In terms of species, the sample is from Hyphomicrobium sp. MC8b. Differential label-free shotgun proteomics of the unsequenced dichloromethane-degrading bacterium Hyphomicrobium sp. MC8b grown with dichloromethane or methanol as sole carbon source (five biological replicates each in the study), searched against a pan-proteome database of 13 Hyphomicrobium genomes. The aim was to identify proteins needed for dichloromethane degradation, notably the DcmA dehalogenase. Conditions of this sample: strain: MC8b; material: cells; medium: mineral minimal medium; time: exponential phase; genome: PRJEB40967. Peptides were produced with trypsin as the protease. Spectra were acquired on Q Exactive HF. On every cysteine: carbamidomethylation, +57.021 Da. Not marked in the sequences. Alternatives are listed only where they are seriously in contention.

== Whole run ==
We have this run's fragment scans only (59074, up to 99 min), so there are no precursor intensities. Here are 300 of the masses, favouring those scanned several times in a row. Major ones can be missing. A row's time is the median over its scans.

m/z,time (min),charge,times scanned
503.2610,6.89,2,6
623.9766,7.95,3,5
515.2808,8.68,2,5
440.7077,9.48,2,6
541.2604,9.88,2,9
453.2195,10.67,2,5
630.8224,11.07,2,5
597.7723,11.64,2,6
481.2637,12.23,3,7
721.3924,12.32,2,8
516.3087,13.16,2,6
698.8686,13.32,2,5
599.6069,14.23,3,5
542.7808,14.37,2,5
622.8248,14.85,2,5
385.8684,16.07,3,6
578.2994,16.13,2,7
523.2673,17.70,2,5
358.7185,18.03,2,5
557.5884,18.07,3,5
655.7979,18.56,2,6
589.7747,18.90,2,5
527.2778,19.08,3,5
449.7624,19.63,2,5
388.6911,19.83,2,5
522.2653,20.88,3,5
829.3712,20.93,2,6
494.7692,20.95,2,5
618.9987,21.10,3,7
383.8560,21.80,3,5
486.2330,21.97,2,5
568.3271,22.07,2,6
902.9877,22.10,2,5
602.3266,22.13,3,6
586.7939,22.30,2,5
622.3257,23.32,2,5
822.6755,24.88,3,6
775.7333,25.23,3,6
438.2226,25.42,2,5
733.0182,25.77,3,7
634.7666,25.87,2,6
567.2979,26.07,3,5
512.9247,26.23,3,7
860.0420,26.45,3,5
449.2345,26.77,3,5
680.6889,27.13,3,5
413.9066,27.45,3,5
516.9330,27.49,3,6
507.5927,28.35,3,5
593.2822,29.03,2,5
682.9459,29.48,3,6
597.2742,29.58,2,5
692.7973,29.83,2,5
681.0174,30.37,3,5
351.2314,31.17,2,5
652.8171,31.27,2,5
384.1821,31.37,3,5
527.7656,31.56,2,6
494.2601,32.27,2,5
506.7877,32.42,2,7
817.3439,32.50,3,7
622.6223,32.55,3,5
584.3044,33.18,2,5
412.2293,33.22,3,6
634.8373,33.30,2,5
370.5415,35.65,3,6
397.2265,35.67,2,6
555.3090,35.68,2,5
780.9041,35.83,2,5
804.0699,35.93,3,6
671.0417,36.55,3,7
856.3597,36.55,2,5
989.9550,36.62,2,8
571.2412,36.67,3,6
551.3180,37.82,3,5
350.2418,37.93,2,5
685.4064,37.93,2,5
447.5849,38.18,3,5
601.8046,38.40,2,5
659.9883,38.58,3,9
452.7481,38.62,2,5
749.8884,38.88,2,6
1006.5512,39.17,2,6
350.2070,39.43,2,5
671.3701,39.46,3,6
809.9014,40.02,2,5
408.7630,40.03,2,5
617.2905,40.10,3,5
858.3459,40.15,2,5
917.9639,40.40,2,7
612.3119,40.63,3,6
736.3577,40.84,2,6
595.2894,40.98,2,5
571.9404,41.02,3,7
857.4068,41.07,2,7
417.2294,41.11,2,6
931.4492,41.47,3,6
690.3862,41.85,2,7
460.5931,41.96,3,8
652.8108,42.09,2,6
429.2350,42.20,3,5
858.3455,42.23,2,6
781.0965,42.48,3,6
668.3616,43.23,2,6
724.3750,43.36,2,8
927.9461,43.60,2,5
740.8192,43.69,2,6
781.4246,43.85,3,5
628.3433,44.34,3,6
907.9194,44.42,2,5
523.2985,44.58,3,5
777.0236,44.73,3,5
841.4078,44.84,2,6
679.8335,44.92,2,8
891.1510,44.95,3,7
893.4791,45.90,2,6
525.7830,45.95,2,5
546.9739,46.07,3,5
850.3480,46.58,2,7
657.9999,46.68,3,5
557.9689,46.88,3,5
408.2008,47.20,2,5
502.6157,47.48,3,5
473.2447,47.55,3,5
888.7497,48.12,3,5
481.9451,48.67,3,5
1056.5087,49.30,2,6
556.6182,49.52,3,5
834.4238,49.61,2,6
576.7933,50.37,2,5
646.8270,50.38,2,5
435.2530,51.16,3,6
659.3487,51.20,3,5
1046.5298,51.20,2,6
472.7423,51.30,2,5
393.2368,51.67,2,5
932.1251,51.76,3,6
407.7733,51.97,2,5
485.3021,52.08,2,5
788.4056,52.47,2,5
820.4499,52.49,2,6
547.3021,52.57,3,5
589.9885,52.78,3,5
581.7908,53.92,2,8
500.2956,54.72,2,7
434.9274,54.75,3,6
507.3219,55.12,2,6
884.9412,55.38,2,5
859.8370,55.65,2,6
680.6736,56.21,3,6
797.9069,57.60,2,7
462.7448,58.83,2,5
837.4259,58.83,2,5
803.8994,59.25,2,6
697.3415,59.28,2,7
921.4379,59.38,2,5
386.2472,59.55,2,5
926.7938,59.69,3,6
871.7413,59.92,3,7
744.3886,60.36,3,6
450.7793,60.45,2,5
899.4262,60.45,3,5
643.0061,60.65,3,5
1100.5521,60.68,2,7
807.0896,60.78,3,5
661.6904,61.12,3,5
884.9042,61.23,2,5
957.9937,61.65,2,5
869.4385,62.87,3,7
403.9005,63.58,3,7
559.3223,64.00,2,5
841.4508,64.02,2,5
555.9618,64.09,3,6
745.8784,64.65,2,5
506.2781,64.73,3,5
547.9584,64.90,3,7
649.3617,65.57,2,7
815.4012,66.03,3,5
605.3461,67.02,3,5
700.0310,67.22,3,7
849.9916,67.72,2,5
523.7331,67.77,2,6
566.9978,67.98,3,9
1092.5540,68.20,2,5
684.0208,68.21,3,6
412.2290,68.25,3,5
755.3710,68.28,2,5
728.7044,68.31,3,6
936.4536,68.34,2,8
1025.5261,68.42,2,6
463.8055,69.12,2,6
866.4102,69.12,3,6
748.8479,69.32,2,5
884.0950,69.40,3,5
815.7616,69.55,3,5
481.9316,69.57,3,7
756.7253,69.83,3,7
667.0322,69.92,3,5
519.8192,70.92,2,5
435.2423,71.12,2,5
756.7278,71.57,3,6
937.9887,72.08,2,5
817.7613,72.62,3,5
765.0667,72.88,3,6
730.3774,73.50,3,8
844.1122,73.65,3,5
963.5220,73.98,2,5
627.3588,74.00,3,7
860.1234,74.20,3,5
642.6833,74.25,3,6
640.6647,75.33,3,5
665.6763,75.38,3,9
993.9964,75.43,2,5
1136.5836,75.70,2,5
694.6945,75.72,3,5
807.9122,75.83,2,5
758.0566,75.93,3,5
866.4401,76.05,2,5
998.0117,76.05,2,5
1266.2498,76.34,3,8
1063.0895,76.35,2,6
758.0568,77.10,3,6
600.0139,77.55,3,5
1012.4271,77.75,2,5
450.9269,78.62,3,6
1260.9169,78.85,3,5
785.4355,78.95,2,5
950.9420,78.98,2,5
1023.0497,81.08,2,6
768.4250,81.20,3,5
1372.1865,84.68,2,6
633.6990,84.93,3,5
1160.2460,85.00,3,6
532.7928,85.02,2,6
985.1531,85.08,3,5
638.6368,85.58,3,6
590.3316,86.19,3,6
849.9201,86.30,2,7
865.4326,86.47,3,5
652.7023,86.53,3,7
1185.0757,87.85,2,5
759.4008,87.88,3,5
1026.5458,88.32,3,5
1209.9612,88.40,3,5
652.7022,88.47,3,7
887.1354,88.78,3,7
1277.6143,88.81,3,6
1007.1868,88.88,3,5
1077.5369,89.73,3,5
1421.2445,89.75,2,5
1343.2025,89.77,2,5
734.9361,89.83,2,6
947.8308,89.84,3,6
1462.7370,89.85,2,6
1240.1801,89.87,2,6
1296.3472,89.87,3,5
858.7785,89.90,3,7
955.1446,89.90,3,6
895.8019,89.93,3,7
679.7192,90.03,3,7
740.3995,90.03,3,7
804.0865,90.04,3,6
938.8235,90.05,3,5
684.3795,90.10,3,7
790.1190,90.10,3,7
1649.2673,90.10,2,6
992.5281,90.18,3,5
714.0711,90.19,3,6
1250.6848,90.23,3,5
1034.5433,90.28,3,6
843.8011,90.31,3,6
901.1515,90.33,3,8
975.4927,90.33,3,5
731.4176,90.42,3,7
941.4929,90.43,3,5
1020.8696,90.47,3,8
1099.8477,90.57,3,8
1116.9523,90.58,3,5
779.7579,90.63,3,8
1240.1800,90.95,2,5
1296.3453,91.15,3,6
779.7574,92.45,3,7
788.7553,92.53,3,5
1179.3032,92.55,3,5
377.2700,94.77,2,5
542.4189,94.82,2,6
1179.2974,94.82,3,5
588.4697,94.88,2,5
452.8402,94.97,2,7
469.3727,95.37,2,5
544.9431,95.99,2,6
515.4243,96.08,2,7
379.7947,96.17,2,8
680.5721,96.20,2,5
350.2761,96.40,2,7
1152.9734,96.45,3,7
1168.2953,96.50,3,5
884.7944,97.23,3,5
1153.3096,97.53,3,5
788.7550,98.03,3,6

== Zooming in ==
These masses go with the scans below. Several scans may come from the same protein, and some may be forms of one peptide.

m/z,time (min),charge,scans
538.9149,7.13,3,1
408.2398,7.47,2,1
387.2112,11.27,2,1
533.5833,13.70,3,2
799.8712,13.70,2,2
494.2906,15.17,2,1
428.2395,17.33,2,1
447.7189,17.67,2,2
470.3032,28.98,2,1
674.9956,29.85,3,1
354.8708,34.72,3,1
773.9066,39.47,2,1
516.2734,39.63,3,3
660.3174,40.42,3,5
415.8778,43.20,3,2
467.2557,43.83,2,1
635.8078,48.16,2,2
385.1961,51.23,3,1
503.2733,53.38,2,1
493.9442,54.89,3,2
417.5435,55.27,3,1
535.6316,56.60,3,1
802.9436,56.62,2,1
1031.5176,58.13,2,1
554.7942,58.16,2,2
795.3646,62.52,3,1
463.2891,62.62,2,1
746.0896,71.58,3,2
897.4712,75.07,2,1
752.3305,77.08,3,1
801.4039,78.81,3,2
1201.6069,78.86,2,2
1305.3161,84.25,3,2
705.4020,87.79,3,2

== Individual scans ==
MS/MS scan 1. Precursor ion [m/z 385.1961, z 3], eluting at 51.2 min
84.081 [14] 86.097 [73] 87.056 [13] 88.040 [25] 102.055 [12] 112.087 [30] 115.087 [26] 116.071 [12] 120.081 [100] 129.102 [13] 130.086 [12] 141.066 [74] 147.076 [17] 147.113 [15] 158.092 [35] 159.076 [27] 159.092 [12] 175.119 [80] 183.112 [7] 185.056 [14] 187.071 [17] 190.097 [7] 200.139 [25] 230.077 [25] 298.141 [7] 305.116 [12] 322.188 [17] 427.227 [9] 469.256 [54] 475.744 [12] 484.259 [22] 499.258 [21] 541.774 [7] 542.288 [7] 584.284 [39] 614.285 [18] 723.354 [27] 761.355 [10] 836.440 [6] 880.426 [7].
Suggested sequence: ADNIRDFFR
Estimated confidence: 99%
Peak identities: 175.119 -> y1, 322.188 -> y2, 469.256 -> y3, 584.284 -> y4, 484.259 -> y7++, 541.774 -> y8++, 187.071 -> b2, 158.092 -> y1-NH3, 723.354 -> y5-NH3, 836.440 -> y6-NH3, 475.744 -> y7-NH3++, 159.076 -> a2, 230.077 -> internal-DN, 86.097 -> imm(L/I), 87.056 -> imm(N), 88.040 -> imm(D), 112.087 -> imm(R-NH3), 120.081 -> imm(F)

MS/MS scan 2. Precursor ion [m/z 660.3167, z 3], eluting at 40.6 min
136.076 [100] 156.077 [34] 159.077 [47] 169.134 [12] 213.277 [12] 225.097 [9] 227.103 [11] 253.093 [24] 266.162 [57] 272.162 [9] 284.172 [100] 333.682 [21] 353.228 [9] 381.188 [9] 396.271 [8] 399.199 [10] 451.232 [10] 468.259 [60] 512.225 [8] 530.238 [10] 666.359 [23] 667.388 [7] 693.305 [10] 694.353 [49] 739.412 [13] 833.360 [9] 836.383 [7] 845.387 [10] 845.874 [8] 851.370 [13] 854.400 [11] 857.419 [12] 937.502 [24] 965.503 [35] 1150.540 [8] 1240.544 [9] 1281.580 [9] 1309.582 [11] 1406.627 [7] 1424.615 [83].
Suggested sequence: no reliable match

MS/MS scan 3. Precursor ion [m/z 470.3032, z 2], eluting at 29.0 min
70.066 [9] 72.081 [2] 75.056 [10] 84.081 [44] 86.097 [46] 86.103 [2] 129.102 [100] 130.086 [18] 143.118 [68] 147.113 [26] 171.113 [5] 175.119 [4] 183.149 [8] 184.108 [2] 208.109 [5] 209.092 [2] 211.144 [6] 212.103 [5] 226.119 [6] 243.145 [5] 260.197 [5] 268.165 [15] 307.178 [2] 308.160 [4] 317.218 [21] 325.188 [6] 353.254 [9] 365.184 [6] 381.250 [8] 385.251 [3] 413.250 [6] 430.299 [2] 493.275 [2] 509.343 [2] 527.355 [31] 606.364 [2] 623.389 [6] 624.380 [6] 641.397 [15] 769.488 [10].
Suggested sequence: GIKNPIGLK
Estimated confidence: 99%
Peak identities: 147.113 -> y1, 260.197 -> y2, 317.218 -> y3, 430.299 -> y4, 527.355 -> y5, 641.397 -> y6, 769.488 -> y7, 385.251 -> y7++, 171.113 -> b2, 413.250 -> b4, 623.389 -> b6, 129.102 -> y1-H2O, 130.086 -> y1-NH3, 493.275 -> b5-NH3, 606.364 -> b6-NH3, 143.118 -> a2, 183.149 -> internal-PI-CO, 184.108 -> internal-NP-CO, 211.144 -> internal-PI, 212.103 -> internal-NP, 243.145 -> internal-KN, 268.165 -> internal-PIG, 325.188 -> internal-NPI, 381.250 -> internal-PIGL, 70.066 -> imm(P), 84.081 -> imm(K-NH3), 86.097 -> imm(L/I)

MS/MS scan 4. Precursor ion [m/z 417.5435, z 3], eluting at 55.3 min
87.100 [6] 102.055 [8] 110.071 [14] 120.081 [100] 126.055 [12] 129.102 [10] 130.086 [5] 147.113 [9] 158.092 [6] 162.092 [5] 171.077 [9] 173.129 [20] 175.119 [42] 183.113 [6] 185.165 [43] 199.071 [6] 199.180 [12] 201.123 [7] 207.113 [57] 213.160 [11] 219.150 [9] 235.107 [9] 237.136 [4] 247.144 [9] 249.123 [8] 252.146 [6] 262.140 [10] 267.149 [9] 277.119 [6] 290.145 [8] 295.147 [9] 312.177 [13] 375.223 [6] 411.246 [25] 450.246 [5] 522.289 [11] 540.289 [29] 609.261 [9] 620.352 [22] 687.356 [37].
Suggested sequence: ESLSFFEVHR
Estimated confidence: 99%
Peak identities: 175.119 -> y1, 312.177 -> y2, 411.246 -> y3, 540.289 -> y4, 687.356 -> y5, 158.092 -> y1-NH3, 295.147 -> y2-NH3, 199.071 -> b2-H2O, 102.055 -> a1, 173.129 -> internal-SL-CO, 183.113 -> internal-SL-H2O, 201.123 -> internal-SL, 207.113 -> internal-SF-CO, 235.107 -> internal-SF, 237.136 -> internal-VH, 249.123 -> internal-FE-CO, 277.119 -> internal-FE, 110.071 -> imm(H), 120.081 -> imm(F)

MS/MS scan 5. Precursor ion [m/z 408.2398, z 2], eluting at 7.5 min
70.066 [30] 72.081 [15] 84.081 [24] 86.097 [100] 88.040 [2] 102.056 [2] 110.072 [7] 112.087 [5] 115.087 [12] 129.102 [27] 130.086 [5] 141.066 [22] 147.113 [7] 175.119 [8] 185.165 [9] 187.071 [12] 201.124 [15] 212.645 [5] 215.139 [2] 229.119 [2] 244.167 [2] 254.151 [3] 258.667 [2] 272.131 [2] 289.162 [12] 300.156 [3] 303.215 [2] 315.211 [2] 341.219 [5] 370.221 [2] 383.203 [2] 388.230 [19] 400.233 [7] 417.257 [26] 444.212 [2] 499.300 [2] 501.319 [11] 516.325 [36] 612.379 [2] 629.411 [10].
Suggested sequence: ADLVNRK
Estimated confidence: 99%
Peak identities: 147.113 -> y1, 303.215 -> y2, 417.257 -> y3, 516.325 -> y4, 258.667 -> y4++, 629.411 -> y5, 315.211 -> y5++, 187.071 -> b2, 300.156 -> b3, 129.102 -> y1-H2O, 130.086 -> y1-NH3, 400.233 -> y3-NH3, 499.300 -> y4-NH3, 612.379 -> y5-NH3, 201.124 -> internal-DL-CO, 229.119 -> internal-DL, 370.221 -> internal-VNR, 72.081 -> imm(V), 84.081 -> imm(K-NH3), 86.097 -> imm(L/I), 88.040 -> imm(D), 112.087 -> imm(R-NH3)

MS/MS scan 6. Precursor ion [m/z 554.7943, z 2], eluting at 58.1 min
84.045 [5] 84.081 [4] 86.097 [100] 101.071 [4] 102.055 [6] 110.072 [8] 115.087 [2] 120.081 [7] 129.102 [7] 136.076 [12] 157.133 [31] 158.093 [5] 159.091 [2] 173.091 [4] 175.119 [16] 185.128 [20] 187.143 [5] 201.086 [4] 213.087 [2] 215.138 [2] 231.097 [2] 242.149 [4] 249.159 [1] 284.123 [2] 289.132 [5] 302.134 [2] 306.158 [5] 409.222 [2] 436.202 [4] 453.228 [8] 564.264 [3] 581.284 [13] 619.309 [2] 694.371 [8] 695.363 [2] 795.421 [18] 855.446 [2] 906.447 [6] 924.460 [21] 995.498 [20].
Suggested sequence: IAETLQFMR
Estimated confidence: 99%
Peak identities: 175.119 -> y1, 306.158 -> y2, 453.228 -> y3, 581.284 -> y4, 694.371 -> y5, 795.421 -> y6, 924.460 -> y7, 995.498 -> y8, 185.128 -> b2, 158.093 -> y1-NH3, 289.132 -> y2-NH3, 436.202 -> y3-NH3, 564.264 -> y4-NH3, 906.447 -> y7-H2O, 157.133 -> a2, 173.091 -> internal-AE-CO, 187.143 -> internal-TL-CO, 201.086 -> internal-AE, 213.087 -> internal-ET-H2O, 215.138 -> internal-TL, 231.097 -> internal-ET, 242.149 -> internal-LQ, 284.123 -> internal-AET-H2O, 302.134 -> internal-AET, 84.045 -> imm(E-H2O), 86.097 -> imm(L/I), 101.071 -> imm(Q), 102.055 -> imm(E), 120.081 -> imm(F)

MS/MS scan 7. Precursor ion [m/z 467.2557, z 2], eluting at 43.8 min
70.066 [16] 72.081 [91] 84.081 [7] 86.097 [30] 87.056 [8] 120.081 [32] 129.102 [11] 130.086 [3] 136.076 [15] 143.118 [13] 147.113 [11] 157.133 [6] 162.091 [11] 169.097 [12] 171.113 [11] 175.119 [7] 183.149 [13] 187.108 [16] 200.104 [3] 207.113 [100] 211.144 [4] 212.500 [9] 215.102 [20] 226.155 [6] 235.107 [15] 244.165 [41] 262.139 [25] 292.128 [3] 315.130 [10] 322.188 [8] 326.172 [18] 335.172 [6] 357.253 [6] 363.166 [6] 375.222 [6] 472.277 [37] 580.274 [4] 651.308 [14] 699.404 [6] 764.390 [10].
Suggested sequence: SFNIPLDK
Estimated confidence: 85%
Next best: another sequence or form - 15%
Peak identities: 147.113 -> y1, 262.139 -> y2, 375.222 -> y3, 472.277 -> y4, 699.404 -> y6, 235.107 -> b2, 129.102 -> y1-H2O, 130.086 -> y1-NH3, 207.113 -> a2, 183.149 -> internal-IP-CO, 211.144 -> internal-IP, 326.172 -> internal-PLD, 70.066 -> imm(P), 84.081 -> imm(K-NH3), 86.097 -> imm(L/I), 87.056 -> imm(N), 120.081 -> imm(F)

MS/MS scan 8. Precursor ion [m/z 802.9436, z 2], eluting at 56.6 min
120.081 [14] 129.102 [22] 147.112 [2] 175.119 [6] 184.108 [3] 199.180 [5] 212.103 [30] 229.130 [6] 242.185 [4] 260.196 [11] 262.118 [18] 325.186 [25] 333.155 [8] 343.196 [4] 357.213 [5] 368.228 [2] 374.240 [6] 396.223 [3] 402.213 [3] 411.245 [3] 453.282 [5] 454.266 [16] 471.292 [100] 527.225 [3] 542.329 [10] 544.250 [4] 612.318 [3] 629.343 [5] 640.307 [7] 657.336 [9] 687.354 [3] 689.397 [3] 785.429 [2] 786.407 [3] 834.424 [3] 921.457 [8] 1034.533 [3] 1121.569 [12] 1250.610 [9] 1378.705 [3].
Compared with scan 4, the neutral mass is about 354.26 Da heavier. The peaks in common include scan 4's y1, y3 and y5.
Suggested sequence: ILKESLSFFEVHR
Estimated confidence: 99%
Peak identities: 175.119 -> y1, 411.245 -> y3, 687.354 -> y5, 834.424 -> y6, 921.457 -> y7, 1034.533 -> y8, 1121.569 -> y9, 1250.610 -> y10, 1378.705 -> y11, 199.180 -> a2, 120.081 -> imm(F)

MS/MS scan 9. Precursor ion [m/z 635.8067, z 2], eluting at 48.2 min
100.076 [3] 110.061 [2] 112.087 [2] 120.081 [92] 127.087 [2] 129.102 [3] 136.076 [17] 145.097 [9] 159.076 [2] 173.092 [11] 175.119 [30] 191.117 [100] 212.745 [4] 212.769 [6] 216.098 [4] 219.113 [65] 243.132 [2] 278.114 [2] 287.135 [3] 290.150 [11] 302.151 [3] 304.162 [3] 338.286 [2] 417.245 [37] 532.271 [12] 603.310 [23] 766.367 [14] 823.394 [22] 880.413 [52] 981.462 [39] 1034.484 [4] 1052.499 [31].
Suggested sequence: AFATGGYADLER
Estimated confidence: 99%
Peak identities: 175.119 -> y1, 304.162 -> y2, 417.245 -> y3, 532.271 -> y4, 603.310 -> y5, 766.367 -> y6, 823.394 -> y7, 880.413 -> y8, 981.462 -> y9, 1052.499 -> y10, 219.113 -> b2, 290.150 -> b3, 287.135 -> y2-NH3, 1034.484 -> y10-H2O, 191.117 -> a2, 145.097 -> internal-AT-CO, 159.076 -> internal-TG, 173.092 -> internal-AT, 216.098 -> internal-TGG, 243.132 -> internal-LE, 278.114 -> internal-GGY, 112.087 -> imm(R-NH3), 120.081 -> imm(F), 136.076 -> imm(Y)

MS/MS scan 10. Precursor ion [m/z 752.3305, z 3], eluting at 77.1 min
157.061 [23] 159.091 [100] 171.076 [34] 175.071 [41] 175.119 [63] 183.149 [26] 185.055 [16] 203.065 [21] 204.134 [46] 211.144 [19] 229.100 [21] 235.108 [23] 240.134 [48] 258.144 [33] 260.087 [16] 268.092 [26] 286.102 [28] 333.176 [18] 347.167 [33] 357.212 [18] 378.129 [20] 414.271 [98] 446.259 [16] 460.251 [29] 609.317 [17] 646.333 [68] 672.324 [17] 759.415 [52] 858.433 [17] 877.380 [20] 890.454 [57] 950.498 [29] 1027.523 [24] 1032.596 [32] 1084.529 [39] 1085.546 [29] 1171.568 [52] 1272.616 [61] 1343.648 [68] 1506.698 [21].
Suggested sequence: DSTSGDWYATSGHMIWIGDR
Estimated confidence: 99%
Peak identities: 175.119 -> y1, 347.167 -> y3, 460.251 -> y4, 646.333 -> y5, 759.415 -> y6, 890.454 -> y7, 1027.523 -> y8, 1084.529 -> y9, 1171.568 -> y10, 1272.616 -> y11, 1343.648 -> y12, 672.324 -> y12++, 1506.698 -> y13, 203.065 -> b2, 185.055 -> b2-H2O, 286.102 -> b3-H2O, 175.071 -> a2, 235.108 -> internal-YA, 260.087 -> internal-SGD, 159.091 -> imm(W)

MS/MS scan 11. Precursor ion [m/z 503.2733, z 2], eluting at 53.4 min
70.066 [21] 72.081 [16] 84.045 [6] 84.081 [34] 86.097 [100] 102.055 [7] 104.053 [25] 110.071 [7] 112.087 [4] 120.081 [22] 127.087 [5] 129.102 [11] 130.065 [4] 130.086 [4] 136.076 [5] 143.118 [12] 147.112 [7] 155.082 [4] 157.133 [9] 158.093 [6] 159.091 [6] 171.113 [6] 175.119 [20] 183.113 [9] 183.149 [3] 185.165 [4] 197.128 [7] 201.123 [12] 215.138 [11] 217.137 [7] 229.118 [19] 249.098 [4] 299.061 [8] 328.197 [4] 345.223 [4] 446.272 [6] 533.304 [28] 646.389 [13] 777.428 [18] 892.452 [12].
Suggested sequence: IDMLSTGIR
Estimated confidence: 99%
Peak identities: 175.119 -> y1, 345.223 -> y3, 446.272 -> y4, 533.304 -> y5, 646.389 -> y6, 777.428 -> y7, 892.452 -> y8, 229.118 -> b2, 158.093 -> y1-NH3, 328.197 -> y3-NH3, 201.123 -> a2, 143.118 -> internal-GI-CO, 171.113 -> internal-GI, 86.097 -> imm(L/I), 104.053 -> imm(M), 112.087 -> imm(R-NH3)

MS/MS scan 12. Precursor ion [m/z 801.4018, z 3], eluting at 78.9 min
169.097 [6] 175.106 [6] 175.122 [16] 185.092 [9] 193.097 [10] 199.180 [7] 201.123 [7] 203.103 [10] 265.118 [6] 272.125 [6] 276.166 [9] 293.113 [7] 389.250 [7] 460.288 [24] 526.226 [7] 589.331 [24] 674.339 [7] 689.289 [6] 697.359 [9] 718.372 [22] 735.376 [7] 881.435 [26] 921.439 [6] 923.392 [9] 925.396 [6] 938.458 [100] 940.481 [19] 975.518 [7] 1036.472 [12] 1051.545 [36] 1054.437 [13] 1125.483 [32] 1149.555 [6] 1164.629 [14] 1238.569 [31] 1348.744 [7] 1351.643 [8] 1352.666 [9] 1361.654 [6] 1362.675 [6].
Suggested sequence: TTSFYTSHEALLLGYEEALTR
Estimated confidence: 99%
Peak identities: 175.122 -> y1, 276.166 -> y2, 389.250 -> y3, 460.288 -> y4, 589.331 -> y5, 718.372 -> y6, 881.435 -> y7, 938.458 -> y8, 1051.545 -> y9, 1164.629 -> y10, 1348.744 -> y12, 203.103 -> b2, 925.396 -> b8, 1054.437 -> b9, 1125.483 -> b10, 1238.569 -> b11, 1351.643 -> b12, 921.439 -> y8-NH3, 185.092 -> b2-H2O, 272.125 -> b3-H2O, 175.106 -> a2, 265.118 -> internal-YT, 293.113 -> internal-YE

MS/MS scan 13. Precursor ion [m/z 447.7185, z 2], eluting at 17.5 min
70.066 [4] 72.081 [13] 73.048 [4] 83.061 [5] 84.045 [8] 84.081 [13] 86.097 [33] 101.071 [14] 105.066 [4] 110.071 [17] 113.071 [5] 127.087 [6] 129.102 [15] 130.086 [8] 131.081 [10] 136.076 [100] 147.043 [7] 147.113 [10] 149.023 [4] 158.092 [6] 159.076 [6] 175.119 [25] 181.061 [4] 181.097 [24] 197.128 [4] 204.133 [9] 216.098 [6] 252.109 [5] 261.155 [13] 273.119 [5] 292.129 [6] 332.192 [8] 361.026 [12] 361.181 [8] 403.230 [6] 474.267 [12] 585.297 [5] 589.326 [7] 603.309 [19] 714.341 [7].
Suggested sequence: YQEIADR
Estimated confidence: 98%
Peak identities: 175.119 -> y1, 361.181 -> y3, 474.267 -> y4, 603.309 -> y5, 292.129 -> b2, 158.092 -> y1-NH3, 273.119 -> y2-NH3, 585.297 -> y5-H2O, 714.341 -> y6-NH3, 84.045 -> imm(E-H2O), 86.097 -> imm(L/I), 101.071 -> imm(Q), 136.076 -> imm(Y)

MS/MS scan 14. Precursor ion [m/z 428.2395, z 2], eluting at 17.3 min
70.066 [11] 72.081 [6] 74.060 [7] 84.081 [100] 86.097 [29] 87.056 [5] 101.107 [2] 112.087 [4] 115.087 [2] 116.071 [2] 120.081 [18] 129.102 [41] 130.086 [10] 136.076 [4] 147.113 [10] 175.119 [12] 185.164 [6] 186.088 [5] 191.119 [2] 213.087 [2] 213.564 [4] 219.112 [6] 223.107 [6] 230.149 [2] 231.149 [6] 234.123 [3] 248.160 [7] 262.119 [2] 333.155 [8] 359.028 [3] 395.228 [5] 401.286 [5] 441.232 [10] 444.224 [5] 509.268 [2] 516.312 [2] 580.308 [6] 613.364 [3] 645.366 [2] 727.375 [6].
Suggested sequence: KFANFTK
Estimated confidence: 99%
Peak identities: 147.113 -> y1, 248.160 -> y2, 395.228 -> y3, 509.268 -> y4, 580.308 -> y5, 727.375 -> y6, 129.102 -> y1-H2O, 130.086 -> y1-NH3, 230.149 -> y2-H2O, 444.224 -> b4-NH3, 101.107 -> a1, 74.060 -> imm(T), 84.081 -> imm(K-NH3), 87.056 -> imm(N), 120.081 -> imm(F)

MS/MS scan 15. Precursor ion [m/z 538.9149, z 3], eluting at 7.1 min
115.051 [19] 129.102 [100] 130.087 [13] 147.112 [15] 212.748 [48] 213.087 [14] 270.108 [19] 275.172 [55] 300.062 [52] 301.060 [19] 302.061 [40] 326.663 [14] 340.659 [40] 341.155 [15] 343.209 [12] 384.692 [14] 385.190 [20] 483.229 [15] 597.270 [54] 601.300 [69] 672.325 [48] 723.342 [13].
Suggested sequence: GGGGRPDM[Oxidation]AQAGGPDGAK
Estimated confidence: 90%
Peak identities: 147.112 -> y1, 275.172 -> y3, 601.300 -> y7, 672.325 -> y8, 115.051 -> b2, 385.190 -> b5, 597.270 -> b7, 129.102 -> y1-H2O, 130.087 -> y1-NH3, 213.087 -> internal-PD, 270.108 -> internal-GPD

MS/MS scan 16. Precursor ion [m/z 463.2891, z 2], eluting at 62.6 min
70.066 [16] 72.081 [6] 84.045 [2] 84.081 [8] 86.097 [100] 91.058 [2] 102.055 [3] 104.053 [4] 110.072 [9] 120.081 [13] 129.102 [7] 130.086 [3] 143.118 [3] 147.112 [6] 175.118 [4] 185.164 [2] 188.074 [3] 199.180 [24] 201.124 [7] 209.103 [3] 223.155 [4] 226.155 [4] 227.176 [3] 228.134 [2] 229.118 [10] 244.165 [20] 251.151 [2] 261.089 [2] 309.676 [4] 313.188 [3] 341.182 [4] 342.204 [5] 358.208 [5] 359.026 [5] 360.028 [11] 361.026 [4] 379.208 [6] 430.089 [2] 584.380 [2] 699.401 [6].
Suggested sequence: LIDLLNPK
Estimated confidence: 50%
Next best: LIDILNPK - 50%
Peak identities, taking the likeliest candidate: 147.112 -> y1, 244.165 -> y2, 358.208 -> y3, 584.380 -> y5, 699.401 -> y6, 227.176 -> b2, 342.204 -> b3, 129.102 -> y1-H2O, 130.086 -> y1-NH3, 226.155 -> y2-H2O, 341.182 -> y3-NH3, 199.180 -> a2, 201.124 -> internal-ID-CO, 228.134 -> internal-LN, 229.118 -> internal-ID, 70.066 -> imm(P), 84.081 -> imm(K-NH3), 86.097 -> imm(L/I)

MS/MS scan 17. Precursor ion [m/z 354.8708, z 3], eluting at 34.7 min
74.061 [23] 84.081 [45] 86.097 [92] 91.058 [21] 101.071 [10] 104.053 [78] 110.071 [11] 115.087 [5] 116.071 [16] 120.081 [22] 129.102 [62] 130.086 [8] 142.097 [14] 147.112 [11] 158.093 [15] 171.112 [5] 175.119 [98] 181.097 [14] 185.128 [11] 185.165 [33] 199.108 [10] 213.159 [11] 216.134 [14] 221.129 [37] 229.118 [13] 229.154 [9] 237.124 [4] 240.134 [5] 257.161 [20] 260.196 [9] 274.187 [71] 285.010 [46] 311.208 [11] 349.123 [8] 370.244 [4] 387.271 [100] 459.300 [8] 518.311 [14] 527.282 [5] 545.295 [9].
Suggested sequence: no reliable match

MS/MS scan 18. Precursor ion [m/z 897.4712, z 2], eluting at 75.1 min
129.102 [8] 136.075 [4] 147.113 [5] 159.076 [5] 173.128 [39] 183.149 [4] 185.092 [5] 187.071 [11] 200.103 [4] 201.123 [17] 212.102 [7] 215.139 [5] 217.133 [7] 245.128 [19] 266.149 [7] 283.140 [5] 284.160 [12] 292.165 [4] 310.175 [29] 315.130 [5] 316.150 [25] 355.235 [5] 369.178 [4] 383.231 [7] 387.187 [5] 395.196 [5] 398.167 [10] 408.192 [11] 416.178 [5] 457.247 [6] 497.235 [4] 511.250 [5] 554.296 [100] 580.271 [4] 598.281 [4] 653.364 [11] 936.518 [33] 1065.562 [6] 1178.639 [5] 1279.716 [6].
Suggested sequence: TVDAQTLEPSVVPFYK
Estimated confidence: 99%
Peak identities: 147.113 -> y1, 310.175 -> y2, 457.247 -> y3, 554.296 -> y4, 653.364 -> y5, 936.518 -> y8, 1065.562 -> y9, 1178.639 -> y10, 201.123 -> b2, 316.150 -> b3, 387.187 -> b4, 129.102 -> y1-H2O, 292.165 -> y2-H2O, 369.178 -> b4-H2O, 497.235 -> b5-H2O, 598.281 -> b6-H2O, 173.128 -> a2, 159.076 -> internal-DA-CO, 185.092 -> internal-PS, 187.071 -> internal-DA, 200.103 -> internal-AQ, 215.139 -> internal-TL, 217.133 -> internal-PF-CO, 245.128 -> internal-PF, 266.149 -> internal-PSV-H2O, 284.160 -> internal-PSV, 315.130 -> internal-DAQ, 383.231 -> internal-PSVV, 408.192 -> internal-PFY, 416.178 -> internal-DAQT, 136.075 -> imm(Y)

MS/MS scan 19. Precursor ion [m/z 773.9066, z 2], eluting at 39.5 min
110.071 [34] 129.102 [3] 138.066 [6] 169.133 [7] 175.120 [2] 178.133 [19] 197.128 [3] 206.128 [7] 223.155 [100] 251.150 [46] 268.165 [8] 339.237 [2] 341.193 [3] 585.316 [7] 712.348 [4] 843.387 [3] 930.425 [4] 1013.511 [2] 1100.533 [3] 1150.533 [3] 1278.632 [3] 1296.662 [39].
Suggested sequence: HIPVAVTEDMIGHK
Estimated confidence: 90%
Peak identities: 341.193 -> y3, 585.316 -> y5, 930.425 -> y8, 1100.533 -> y10, 1296.662 -> y12, 251.150 -> b2, 129.102 -> y1-H2O, 223.155 -> a2, 169.133 -> internal-PV-CO, 197.128 -> internal-PV, 268.165 -> internal-PVA, 110.071 -> imm(H)

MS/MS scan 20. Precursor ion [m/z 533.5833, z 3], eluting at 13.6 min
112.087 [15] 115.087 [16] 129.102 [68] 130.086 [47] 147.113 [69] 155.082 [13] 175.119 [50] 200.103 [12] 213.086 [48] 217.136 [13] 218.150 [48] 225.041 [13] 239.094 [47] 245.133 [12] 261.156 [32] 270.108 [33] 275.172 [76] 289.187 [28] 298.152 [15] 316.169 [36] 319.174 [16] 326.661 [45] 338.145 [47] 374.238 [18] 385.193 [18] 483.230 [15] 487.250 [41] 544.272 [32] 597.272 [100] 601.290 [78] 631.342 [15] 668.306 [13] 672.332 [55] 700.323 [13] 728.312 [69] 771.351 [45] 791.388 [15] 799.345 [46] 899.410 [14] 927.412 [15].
Compared with scan 15, the neutral mass is about 15.99 Da lighter. The peaks in common include scan 15's b5, b7, y1, y3, y7 and y8.
Suggested sequence: GGGGRPDMAQAGGPDGAK
Estimated confidence: 99%
Peak identities: 147.113 -> y1, 218.150 -> y2, 275.172 -> y3, 487.250 -> y5, 544.272 -> y6, 601.290 -> y7, 672.332 -> y8, 771.351 -> y17++, 385.193 -> b5, 597.272 -> b7, 728.312 -> b8, 799.345 -> b9, 927.412 -> b10, 129.102 -> y1-H2O, 130.086 -> y1-NH3, 899.410 -> a10, 155.082 -> internal-GP, 200.103 -> internal-AQ, 213.086 -> internal-PD, 270.108 -> internal-GPD, 112.087 -> imm(R-NH3)

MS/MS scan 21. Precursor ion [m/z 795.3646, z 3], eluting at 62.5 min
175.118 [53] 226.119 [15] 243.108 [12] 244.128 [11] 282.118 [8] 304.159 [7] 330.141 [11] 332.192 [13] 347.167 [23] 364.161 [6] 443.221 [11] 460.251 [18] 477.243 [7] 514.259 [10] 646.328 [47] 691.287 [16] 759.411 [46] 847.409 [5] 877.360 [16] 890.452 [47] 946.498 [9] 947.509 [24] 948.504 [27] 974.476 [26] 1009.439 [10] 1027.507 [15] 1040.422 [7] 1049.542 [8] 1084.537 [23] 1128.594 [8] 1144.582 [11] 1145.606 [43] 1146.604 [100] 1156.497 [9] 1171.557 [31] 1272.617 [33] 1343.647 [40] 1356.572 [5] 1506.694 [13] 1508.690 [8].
Suggested sequence: KDSTSGDWYATSGHMIWIGDR selected as M+1
Estimated confidence: 99%
Peak identities: 175.118 -> y1, 347.167 -> y3, 460.251 -> y4, 646.328 -> y5, 759.411 -> y6, 890.452 -> y7, 1027.507 -> y8, 514.259 -> y8++, 1084.537 -> y9, 1171.557 -> y10, 1272.617 -> y11, 1343.647 -> y12, 1506.694 -> y13, 244.128 -> b2, 691.287 -> b7, 877.360 -> b8, 1040.422 -> b9, 1356.572 -> b13, 330.141 -> y3-NH3, 443.221 -> y4-NH3, 226.119 -> b2-H2O, 282.118 -> internal-SGH

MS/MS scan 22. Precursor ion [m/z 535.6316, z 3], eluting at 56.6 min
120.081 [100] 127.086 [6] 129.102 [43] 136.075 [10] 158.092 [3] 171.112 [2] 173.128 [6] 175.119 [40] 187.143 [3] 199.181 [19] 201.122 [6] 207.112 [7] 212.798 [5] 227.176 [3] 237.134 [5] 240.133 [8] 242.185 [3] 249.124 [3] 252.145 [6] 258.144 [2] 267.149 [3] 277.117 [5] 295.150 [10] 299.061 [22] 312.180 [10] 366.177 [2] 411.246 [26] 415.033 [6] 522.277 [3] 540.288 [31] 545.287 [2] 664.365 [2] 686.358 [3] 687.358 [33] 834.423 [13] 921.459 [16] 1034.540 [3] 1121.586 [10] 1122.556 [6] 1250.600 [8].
Same neutral mass as scan 8, at another charge and at about the same time. The peaks in common include that scan's y1, y3, y5, y6, y7, y8, y9 and y10.
Suggested sequence: ILKESLSFFEVHR
Estimated confidence: 99%
Peak identities: 175.119 -> y1, 312.180 -> y2, 411.246 -> y3, 540.288 -> y4, 687.358 -> y5, 834.423 -> y6, 921.459 -> y7, 1034.540 -> y8, 1121.586 -> y9, 1250.600 -> y10, 227.176 -> b2, 158.092 -> y1-NH3, 295.150 -> y2-NH3, 522.277 -> y4-H2O, 199.181 -> a2, 173.128 -> internal-SL-CO, 201.122 -> internal-SL, 237.134 -> internal-VH, 240.133 -> internal-KE-H2O, 242.185 -> internal-LK, 249.124 -> internal-FE-CO, 258.144 -> internal-KE, 277.117 -> internal-FE, 366.177 -> internal-EVH, 120.081 -> imm(F)

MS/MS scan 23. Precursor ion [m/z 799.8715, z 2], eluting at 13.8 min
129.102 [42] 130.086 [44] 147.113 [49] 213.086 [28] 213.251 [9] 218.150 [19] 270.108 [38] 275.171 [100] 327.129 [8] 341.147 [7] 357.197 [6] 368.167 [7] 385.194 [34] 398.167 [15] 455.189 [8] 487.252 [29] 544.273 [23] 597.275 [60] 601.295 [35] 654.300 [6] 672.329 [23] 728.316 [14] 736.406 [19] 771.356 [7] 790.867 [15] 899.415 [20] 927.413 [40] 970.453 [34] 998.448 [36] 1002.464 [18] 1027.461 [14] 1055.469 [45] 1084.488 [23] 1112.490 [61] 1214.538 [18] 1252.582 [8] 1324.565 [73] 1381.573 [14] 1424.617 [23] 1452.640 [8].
Same neutral mass as scan 20, in a different charge state and at about the same time. The peaks in common include that scan's y1, y2, y3, y5, y6, y7, y8 and y17++.
Suggested sequence: GGGGRPDMAQAGGPDGAK
Estimated confidence: 99%
Peak identities: 147.113 -> y1, 218.150 -> y2, 275.171 -> y3, 487.252 -> y5, 544.273 -> y6, 601.295 -> y7, 672.329 -> y8, 1002.464 -> y11, 1214.538 -> y13, 771.356 -> y17++, 385.194 -> b5, 597.275 -> b7, 728.316 -> b8, 927.413 -> b10, 998.448 -> b11, 1055.469 -> b12, 1112.490 -> b13, 1324.565 -> b15, 1452.640 -> b17, 129.102 -> y1-H2O, 130.086 -> y1-NH3, 368.167 -> b5-NH3, 357.197 -> a5, 899.415 -> a10, 970.453 -> a11, 1084.488 -> a13, 790.867 -> p-H2O++, 213.086 -> internal-PD, 270.108 -> internal-GPD, 327.129 -> internal-GGPD, 341.147 -> internal-PDGA

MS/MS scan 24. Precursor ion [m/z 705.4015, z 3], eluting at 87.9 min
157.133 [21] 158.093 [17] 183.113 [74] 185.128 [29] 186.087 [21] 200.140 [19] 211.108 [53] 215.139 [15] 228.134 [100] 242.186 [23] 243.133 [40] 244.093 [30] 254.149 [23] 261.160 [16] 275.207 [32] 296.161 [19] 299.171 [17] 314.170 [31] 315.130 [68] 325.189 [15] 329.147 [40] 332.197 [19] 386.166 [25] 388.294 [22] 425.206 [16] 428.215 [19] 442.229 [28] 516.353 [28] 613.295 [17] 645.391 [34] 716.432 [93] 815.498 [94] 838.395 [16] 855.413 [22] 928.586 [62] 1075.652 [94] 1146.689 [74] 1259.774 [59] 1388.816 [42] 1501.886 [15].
Suggested sequence: LNADQALELAFLVAEQLKK
Estimated confidence: 99%
Peak identities: 275.207 -> y2, 388.294 -> y3, 516.353 -> y4, 645.391 -> y5, 716.432 -> y6, 815.498 -> y7, 928.586 -> y8, 1075.652 -> y9, 1146.689 -> y10, 1259.774 -> y11, 1388.816 -> y12, 1501.886 -> y13, 228.134 -> b2, 299.171 -> b3, 613.295 -> b6, 855.413 -> b8, 211.108 -> b2-NH3, 838.395 -> b8-NH3, 200.140 -> a2, 157.133 -> internal-AL-CO, 158.093 -> internal-NA-CO, 185.128 -> internal-AL, 186.087 -> internal-NA, 215.139 -> internal-LE-CO, 242.186 -> internal-LK, 243.133 -> internal-LE, 244.093 -> internal-DQ, 261.160 -> internal-FL, 296.161 -> internal-ALE-H2O, 314.170 -> internal-ALE, 315.130 -> internal-ADQ, 329.147 -> internal-AEQ, 332.197 -> internal-LAF, 386.166 -> internal-ADQA, 428.215 -> internal-DQAL, 442.229 -> internal-QALE

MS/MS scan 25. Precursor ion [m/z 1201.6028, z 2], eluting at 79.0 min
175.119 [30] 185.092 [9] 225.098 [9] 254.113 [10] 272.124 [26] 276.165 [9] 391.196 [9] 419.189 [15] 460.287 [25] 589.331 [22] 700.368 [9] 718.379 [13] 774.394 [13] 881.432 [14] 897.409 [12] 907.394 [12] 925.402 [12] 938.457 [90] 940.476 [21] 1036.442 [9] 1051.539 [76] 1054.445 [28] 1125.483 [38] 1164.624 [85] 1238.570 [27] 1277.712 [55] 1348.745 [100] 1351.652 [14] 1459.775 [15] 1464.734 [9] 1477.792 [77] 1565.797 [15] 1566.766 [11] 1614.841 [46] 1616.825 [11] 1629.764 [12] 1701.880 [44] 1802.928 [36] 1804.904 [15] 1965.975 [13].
Same neutral mass as scan 12, at another charge and at about the same time. Shared peaks include that scan's y4, y5, y6, y7, y8, y9, y10 and y12.
Suggested sequence: TTSFYTSHEALLLGYEEALTR
Estimated confidence: 99%
Peak identities: 175.119 -> y1, 276.165 -> y2, 460.287 -> y4, 589.331 -> y5, 718.379 -> y6, 881.432 -> y7, 938.457 -> y8, 1051.539 -> y9, 1164.624 -> y10, 1277.712 -> y11, 1348.745 -> y12, 1477.792 -> y13, 1614.841 -> y14, 1701.880 -> y15, 1802.928 -> y16, 1965.975 -> y17, 925.402 -> b8, 1054.445 -> b9, 1125.483 -> b10, 1238.570 -> b11, 1351.652 -> b12, 1464.734 -> b13, 700.368 -> y6-H2O, 1459.775 -> y13-H2O, 185.092 -> b2-H2O, 272.124 -> b3-H2O, 419.189 -> b4-H2O, 907.394 -> b8-H2O, 1036.442 -> b9-H2O, 897.409 -> a8, 225.098 -> internal-SH

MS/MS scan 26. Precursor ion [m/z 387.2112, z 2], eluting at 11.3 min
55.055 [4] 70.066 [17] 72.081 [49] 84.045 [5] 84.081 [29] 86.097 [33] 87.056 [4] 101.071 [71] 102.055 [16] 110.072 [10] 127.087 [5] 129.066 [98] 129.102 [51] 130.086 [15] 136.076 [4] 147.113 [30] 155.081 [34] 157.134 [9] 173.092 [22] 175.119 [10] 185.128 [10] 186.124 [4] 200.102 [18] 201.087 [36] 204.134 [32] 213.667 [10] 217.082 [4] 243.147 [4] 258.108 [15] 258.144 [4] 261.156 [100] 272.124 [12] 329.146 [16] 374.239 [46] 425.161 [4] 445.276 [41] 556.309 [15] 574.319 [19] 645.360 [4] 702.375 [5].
Suggested sequence: AGAEALGGK
Estimated confidence: 99%
Peak identities: 147.113 -> y1, 204.134 -> y2, 261.156 -> y3, 374.239 -> y4, 445.276 -> y5, 574.319 -> y6, 645.360 -> y7, 702.375 -> y8, 129.066 -> b2, 200.102 -> b3, 329.146 -> b4, 129.102 -> y1-H2O, 130.086 -> y1-NH3, 186.124 -> y2-H2O, 556.309 -> y6-H2O, 101.071 -> a2, 157.134 -> internal-AL-CO, 173.092 -> internal-AE-CO, 185.128 -> internal-AL, 201.087 -> internal-AE, 258.108 -> internal-GAE, 272.124 -> internal-AEA, 84.045 -> imm(E-H2O), 84.081 -> imm(K-NH3), 86.097 -> imm(L/I), 102.055 -> imm(E)

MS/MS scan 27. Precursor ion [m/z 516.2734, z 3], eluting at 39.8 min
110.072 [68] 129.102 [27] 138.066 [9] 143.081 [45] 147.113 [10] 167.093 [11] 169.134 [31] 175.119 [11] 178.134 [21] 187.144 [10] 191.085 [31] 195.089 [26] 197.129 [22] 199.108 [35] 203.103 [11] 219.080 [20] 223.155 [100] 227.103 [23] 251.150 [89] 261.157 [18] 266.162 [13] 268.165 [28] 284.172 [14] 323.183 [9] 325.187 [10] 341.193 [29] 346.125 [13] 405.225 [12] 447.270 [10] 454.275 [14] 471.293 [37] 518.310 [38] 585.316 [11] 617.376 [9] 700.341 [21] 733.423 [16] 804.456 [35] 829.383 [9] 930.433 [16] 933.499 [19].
Same neutral mass as scan 19, in a different charge state and at about the same time. Recurring here: that scan's b2, y3, y5 and y8.
Suggested sequence: HIPVAVTEDMIGHK
Estimated confidence: 99%
Peak identities: 147.113 -> y1, 284.172 -> y2, 341.193 -> y3, 454.275 -> y4, 585.316 -> y5, 700.341 -> y6, 829.383 -> y7, 930.433 -> y8, 251.150 -> b2, 447.270 -> b4, 518.310 -> b5, 617.376 -> b6, 129.102 -> y1-H2O, 266.162 -> y2-H2O, 323.183 -> y3-H2O, 223.155 -> a2, 167.093 -> internal-GH-CO, 169.134 -> internal-PV-CO, 195.089 -> internal-GH, 197.129 -> internal-PV, 268.165 -> internal-PVA, 346.125 -> internal-TED, 110.072 -> imm(H)

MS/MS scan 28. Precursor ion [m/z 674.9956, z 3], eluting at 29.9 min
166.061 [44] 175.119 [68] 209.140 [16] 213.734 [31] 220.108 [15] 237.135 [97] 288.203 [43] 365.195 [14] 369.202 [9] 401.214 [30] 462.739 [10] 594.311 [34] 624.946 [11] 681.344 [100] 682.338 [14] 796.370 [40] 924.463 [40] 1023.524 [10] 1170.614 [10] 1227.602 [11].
Suggested sequence: VHQWNMGFVKDSPQGHR
Estimated confidence: 99%
Peak identities: 175.119 -> y1, 369.202 -> y3, 594.311 -> y5, 681.344 -> y6, 924.463 -> y8, 462.739 -> y8++, 1023.524 -> y9, 1170.614 -> y10, 237.135 -> b2, 365.195 -> b3, 796.370 -> b6, 1227.602 -> b10, 209.140 -> a2

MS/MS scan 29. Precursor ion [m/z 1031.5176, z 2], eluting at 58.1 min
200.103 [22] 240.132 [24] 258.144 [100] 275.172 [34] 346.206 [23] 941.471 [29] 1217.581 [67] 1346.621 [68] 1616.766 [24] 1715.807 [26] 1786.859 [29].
Suggested sequence: GEQLDRIEFDEVNAVAQK selected as M+1
Estimated confidence: 60%
Next best: another sequence or form - 40%
Peak identities: 275.172 -> y2, 346.206 -> y3, 941.471 -> b8, 1616.766 -> b14, 1715.807 -> b15, 1786.859 -> b16, 258.144 -> y2-NH3, 200.103 -> internal-AQ

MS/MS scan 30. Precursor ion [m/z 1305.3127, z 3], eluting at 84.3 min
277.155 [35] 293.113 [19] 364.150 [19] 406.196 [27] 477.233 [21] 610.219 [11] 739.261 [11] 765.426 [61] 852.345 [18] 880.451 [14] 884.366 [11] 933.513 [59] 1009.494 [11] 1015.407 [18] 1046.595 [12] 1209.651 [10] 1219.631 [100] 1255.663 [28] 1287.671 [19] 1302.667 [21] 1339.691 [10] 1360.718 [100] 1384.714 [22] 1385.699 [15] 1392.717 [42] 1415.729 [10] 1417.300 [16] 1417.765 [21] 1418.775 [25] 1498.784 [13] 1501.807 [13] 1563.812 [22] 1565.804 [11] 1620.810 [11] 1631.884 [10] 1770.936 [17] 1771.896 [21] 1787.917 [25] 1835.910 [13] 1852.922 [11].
Suggested sequence: not identified

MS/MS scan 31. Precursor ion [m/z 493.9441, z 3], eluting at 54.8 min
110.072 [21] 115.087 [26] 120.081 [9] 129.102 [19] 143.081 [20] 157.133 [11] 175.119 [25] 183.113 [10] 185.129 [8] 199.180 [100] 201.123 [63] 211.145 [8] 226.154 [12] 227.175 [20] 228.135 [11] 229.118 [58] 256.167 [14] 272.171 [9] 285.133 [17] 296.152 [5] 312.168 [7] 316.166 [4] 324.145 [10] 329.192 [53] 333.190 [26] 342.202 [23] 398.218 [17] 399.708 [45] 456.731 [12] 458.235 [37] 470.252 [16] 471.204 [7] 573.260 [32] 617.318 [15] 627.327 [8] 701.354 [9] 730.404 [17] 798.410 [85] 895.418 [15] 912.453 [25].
Suggested sequence: LIDLLNPKDEPGR
Estimated confidence: 50%
Next best: LIDILNPKDEPGR - 50%
Peak identities, taking the likeliest candidate: 175.119 -> y1, 329.192 -> y3, 458.235 -> y4, 573.260 -> y5, 701.354 -> y6, 798.410 -> y7, 399.708 -> y7++, 912.453 -> y8, 456.731 -> y8++, 627.327 -> y11++, 227.175 -> b2, 342.202 -> b3, 312.168 -> y3-NH3, 895.418 -> y8-NH3, 199.180 -> a2, 201.123 -> internal-ID-CO, 226.154 -> internal-PK, 228.135 -> internal-LN, 229.118 -> internal-ID
Likely co-fragmented peptide: AALLFHWK (2+, m/z 493.28): 143.081 -> b2, 256.167 -> b3, 333.190 -> y2, 470.252 -> y3, 617.318 -> y4, 730.404 -> y5

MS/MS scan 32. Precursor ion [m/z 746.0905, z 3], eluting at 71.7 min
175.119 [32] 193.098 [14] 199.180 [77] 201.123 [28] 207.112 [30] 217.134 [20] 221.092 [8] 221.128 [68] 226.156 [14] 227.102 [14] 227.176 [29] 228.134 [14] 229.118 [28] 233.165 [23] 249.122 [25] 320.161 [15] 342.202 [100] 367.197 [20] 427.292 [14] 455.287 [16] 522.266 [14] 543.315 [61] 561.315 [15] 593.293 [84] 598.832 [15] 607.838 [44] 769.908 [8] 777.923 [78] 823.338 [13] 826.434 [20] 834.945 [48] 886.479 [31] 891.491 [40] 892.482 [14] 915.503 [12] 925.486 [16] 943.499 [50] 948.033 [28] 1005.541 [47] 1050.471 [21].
Suggested sequence: LIDLLNPKDEPGRLTLICR
Estimated confidence: 50%
Next best: LIDILNPKDEPGRLTLICR - 50%
Peak identities, taking the likeliest candidate: 175.119 -> y1, 561.315 -> y4, 543.315 -> y9++, 607.838 -> y10++, 777.923 -> y13++, 834.945 -> y14++, 891.491 -> y15++, 948.033 -> y16++, 1005.541 -> y17++, 227.176 -> b2, 342.202 -> b3, 455.287 -> b4, 598.832 -> y10-H2O++, 826.434 -> y14-NH3++, 199.180 -> a2, 427.292 -> a4, 201.123 -> internal-ID-CO, 226.156 -> internal-PK, 227.102 -> internal-EP, 228.134 -> internal-LN, 229.118 -> internal-ID

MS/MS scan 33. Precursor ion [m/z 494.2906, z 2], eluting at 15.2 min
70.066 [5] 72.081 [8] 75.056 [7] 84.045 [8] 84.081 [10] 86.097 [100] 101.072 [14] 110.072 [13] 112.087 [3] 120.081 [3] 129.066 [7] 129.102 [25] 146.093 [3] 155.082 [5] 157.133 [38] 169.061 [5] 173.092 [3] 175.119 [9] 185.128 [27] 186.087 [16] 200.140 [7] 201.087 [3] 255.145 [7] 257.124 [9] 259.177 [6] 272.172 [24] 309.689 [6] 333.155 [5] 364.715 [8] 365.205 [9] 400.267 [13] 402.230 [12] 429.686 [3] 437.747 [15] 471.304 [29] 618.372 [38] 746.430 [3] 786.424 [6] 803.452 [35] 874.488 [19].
Suggested sequence: IAGQFAKPR
Estimated confidence: 99%
Peak identities: 175.119 -> y1, 272.172 -> y2, 400.267 -> y3, 471.304 -> y4, 618.372 -> y5, 309.689 -> y5++, 746.430 -> y6, 803.452 -> y7, 402.230 -> y7++, 874.488 -> y8, 437.747 -> y8++, 185.128 -> b2, 255.145 -> y2-NH3, 365.205 -> y6-NH3++, 786.424 -> y7-NH3, 157.133 -> a2, 129.066 -> internal-AG, 186.087 -> internal-GQ, 200.140 -> internal-AK, 257.124 -> internal-AGQ, 333.155 -> internal-GQF, 70.066 -> imm(P), 84.045 -> imm(Q-NH3), 84.081 -> imm(K-NH3), 86.097 -> imm(L/I), 101.072 -> imm(Q), 112.087 -> imm(R-NH3), 120.081 -> imm(F)

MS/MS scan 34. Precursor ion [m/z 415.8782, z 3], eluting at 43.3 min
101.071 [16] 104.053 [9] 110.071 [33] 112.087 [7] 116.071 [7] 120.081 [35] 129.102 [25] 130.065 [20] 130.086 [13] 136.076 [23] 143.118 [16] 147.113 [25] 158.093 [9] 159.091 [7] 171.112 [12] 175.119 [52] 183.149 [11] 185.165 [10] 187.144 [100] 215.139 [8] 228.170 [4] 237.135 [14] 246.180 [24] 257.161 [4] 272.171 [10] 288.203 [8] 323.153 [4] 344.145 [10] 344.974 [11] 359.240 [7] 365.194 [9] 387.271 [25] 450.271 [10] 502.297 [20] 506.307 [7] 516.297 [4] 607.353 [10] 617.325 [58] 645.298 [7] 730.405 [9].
Compared with scan 28, the neutral mass is about 777.35 Da lighter. Shared peaks include scan 28's b2 and b3. Shifted by that mass: scan 28's y8 to 147.113 (y1 here).
Suggested sequence: VHQWNMGFVK
Estimated confidence: 99%
Peak identities: 147.113 -> y1, 246.180 -> y2, 450.271 -> y4, 237.135 -> b2, 365.194 -> b3, 129.102 -> y1-H2O, 130.086 -> y1-NH3, 228.170 -> y2-H2O, 101.071 -> imm(Q), 104.053 -> imm(M), 110.071 -> imm(H), 120.081 -> imm(F), 159.091 -> imm(W)

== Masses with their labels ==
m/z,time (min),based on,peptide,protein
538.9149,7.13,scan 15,GGGGRPDM[Oxidation]AQAGGPDGAK,alaS
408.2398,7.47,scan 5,ADLVNRK,-
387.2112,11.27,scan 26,AGAEALGGK,alaS
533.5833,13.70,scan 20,GGGGRPDMAQAGGPDGAK,alaS
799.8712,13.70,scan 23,GGGGRPDMAQAGGPDGAK,alaS
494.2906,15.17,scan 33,IAGQFAKPR,Phospho-2-dehydro-3-deoxyheptonate aldolase (A0A1I7NWV3)
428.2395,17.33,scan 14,KFANFTK,-
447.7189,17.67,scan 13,YQEIADR,Phospho-2-dehydro-3-deoxyheptonate aldolase (A0A1I7NWV3)
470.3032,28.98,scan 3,GIKNPIGLK,Phospho-2-dehydro-3-deoxyheptonate aldolase (A0A1I7NWV3)
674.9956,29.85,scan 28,VHQWNMGFVKDSPQGHR,a variant or close relative of Phospho-2-dehydro-3-deoxyheptonate aldolase (A0A1I7NWV3)
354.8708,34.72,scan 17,unassigned,-
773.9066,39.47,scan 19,HIPVAVTEDMIGHK,-
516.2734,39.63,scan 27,HIPVAVTEDMIGHK,-
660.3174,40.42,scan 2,unassigned,-
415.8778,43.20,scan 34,VHQWNMGFVK,Phospho-2-dehydro-3-deoxyheptonate aldolase (A0A1I7NWV3)
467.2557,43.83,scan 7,SFNIPLDK,Cu(I)/Ag(I) efflux system membrane protein CusA/SilA (A0A1I7NK23)
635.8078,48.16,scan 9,AFATGGYADLER,Phospho-2-dehydro-3-deoxyheptonate aldolase (A0A1I7NWV3)
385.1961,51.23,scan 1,ADNIRDFFR,Phospho-2-dehydro-3-deoxyheptonate aldolase (A0A1I7NWV3)
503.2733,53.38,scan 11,IDMLSTGIR,Cu(I)/Ag(I) efflux system membrane protein CusA/SilA (A0A1I7NK23)
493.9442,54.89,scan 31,LIDLLNPKDEPGR (I or L uncertain),Phospho-2-dehydro-3-deoxyheptonate aldolase (A0A1I7NWV3)
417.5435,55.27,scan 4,ESLSFFEVHR,Phospho-2-dehydro-3-deoxyheptonate aldolase (A0A1I7NWV3)
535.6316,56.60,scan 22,ILKESLSFFEVHR,Phospho-2-dehydro-3-deoxyheptonate aldolase (A0A1I7NWV3)
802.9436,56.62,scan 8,ILKESLSFFEVHR,Phospho-2-dehydro-3-deoxyheptonate aldolase (A0A1I7NWV3)
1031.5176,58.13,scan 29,GEQLDRIEFDEVNAVAQK selected as M+1 (uncertain),-
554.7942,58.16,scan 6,IAETLQFMR,a variant or close relative of Phospho-2-dehydro-3-deoxyheptonate aldolase (A0A1I7NWV3)
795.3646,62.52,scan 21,KDSTSGDWYATSGHMIWIGDR selected as M+1,Phospho-2-dehydro-3-deoxyheptonate aldolase (A0A1I7NWV3)
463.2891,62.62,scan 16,LIDLLNPK (I or L uncertain),Phospho-2-dehydro-3-deoxyheptonate aldolase (A0A1I7NWV3)
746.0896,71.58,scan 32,LIDLLNPKDEPGRLTLICR (I or L uncertain),Phospho-2-dehydro-3-deoxyheptonate aldolase (A0A1I7NWV3)
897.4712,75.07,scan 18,TVDAQTLEPSVVPFYK,Extracellular ligand-binding receptor (N0B8E6)
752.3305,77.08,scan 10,DSTSGDWYATSGHMIWIGDR,Phospho-2-dehydro-3-deoxyheptonate aldolase (A0A1I7NWV3)
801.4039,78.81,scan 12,TTSFYTSHEALLLGYEEALTR,Phospho-2-dehydro-3-deoxyheptonate aldolase (A0A1I7NWV3)
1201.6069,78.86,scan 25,TTSFYTSHEALLLGYEEALTR,Phospho-2-dehydro-3-deoxyheptonate aldolase (A0A1I7NWV3)
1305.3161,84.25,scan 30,unassigned,-
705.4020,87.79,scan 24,LNADQALELAFLVAEQLKK,Phospho-2-dehydro-3-deoxyheptonate aldolase (A0A1I7NWV3)

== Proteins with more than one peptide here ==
- Scans 1, 3, 4, 6, 8, 9, 10, 12, 13, 16, 21, 22, 24, 25, 28, 31, 32, 33 and 34: 17 peptides of Phospho-2-dehydro-3-deoxyheptonate aldolase (SAMN04488557_4138, A0A1I7NWV3, Hyphomicrobium facile) or of its close relatives.
- Scans 7 and 11: 2 peptides of Cu(I)/Ag(I) efflux system membrane protein CusA/SilA (SAMN04488557_2453, A0A1I7NK23, Hyphomicrobium facile). These scans cover residues 196-203 and 659-667 of its 1053 residues.
- Scans 15, 20, 23 and 26: 2 peptides of Alanine--tRNA ligase (alaS, N0B5V1, Hyphomicrobium denitrificans). These scans cover residues 857-883 of its 897 residues.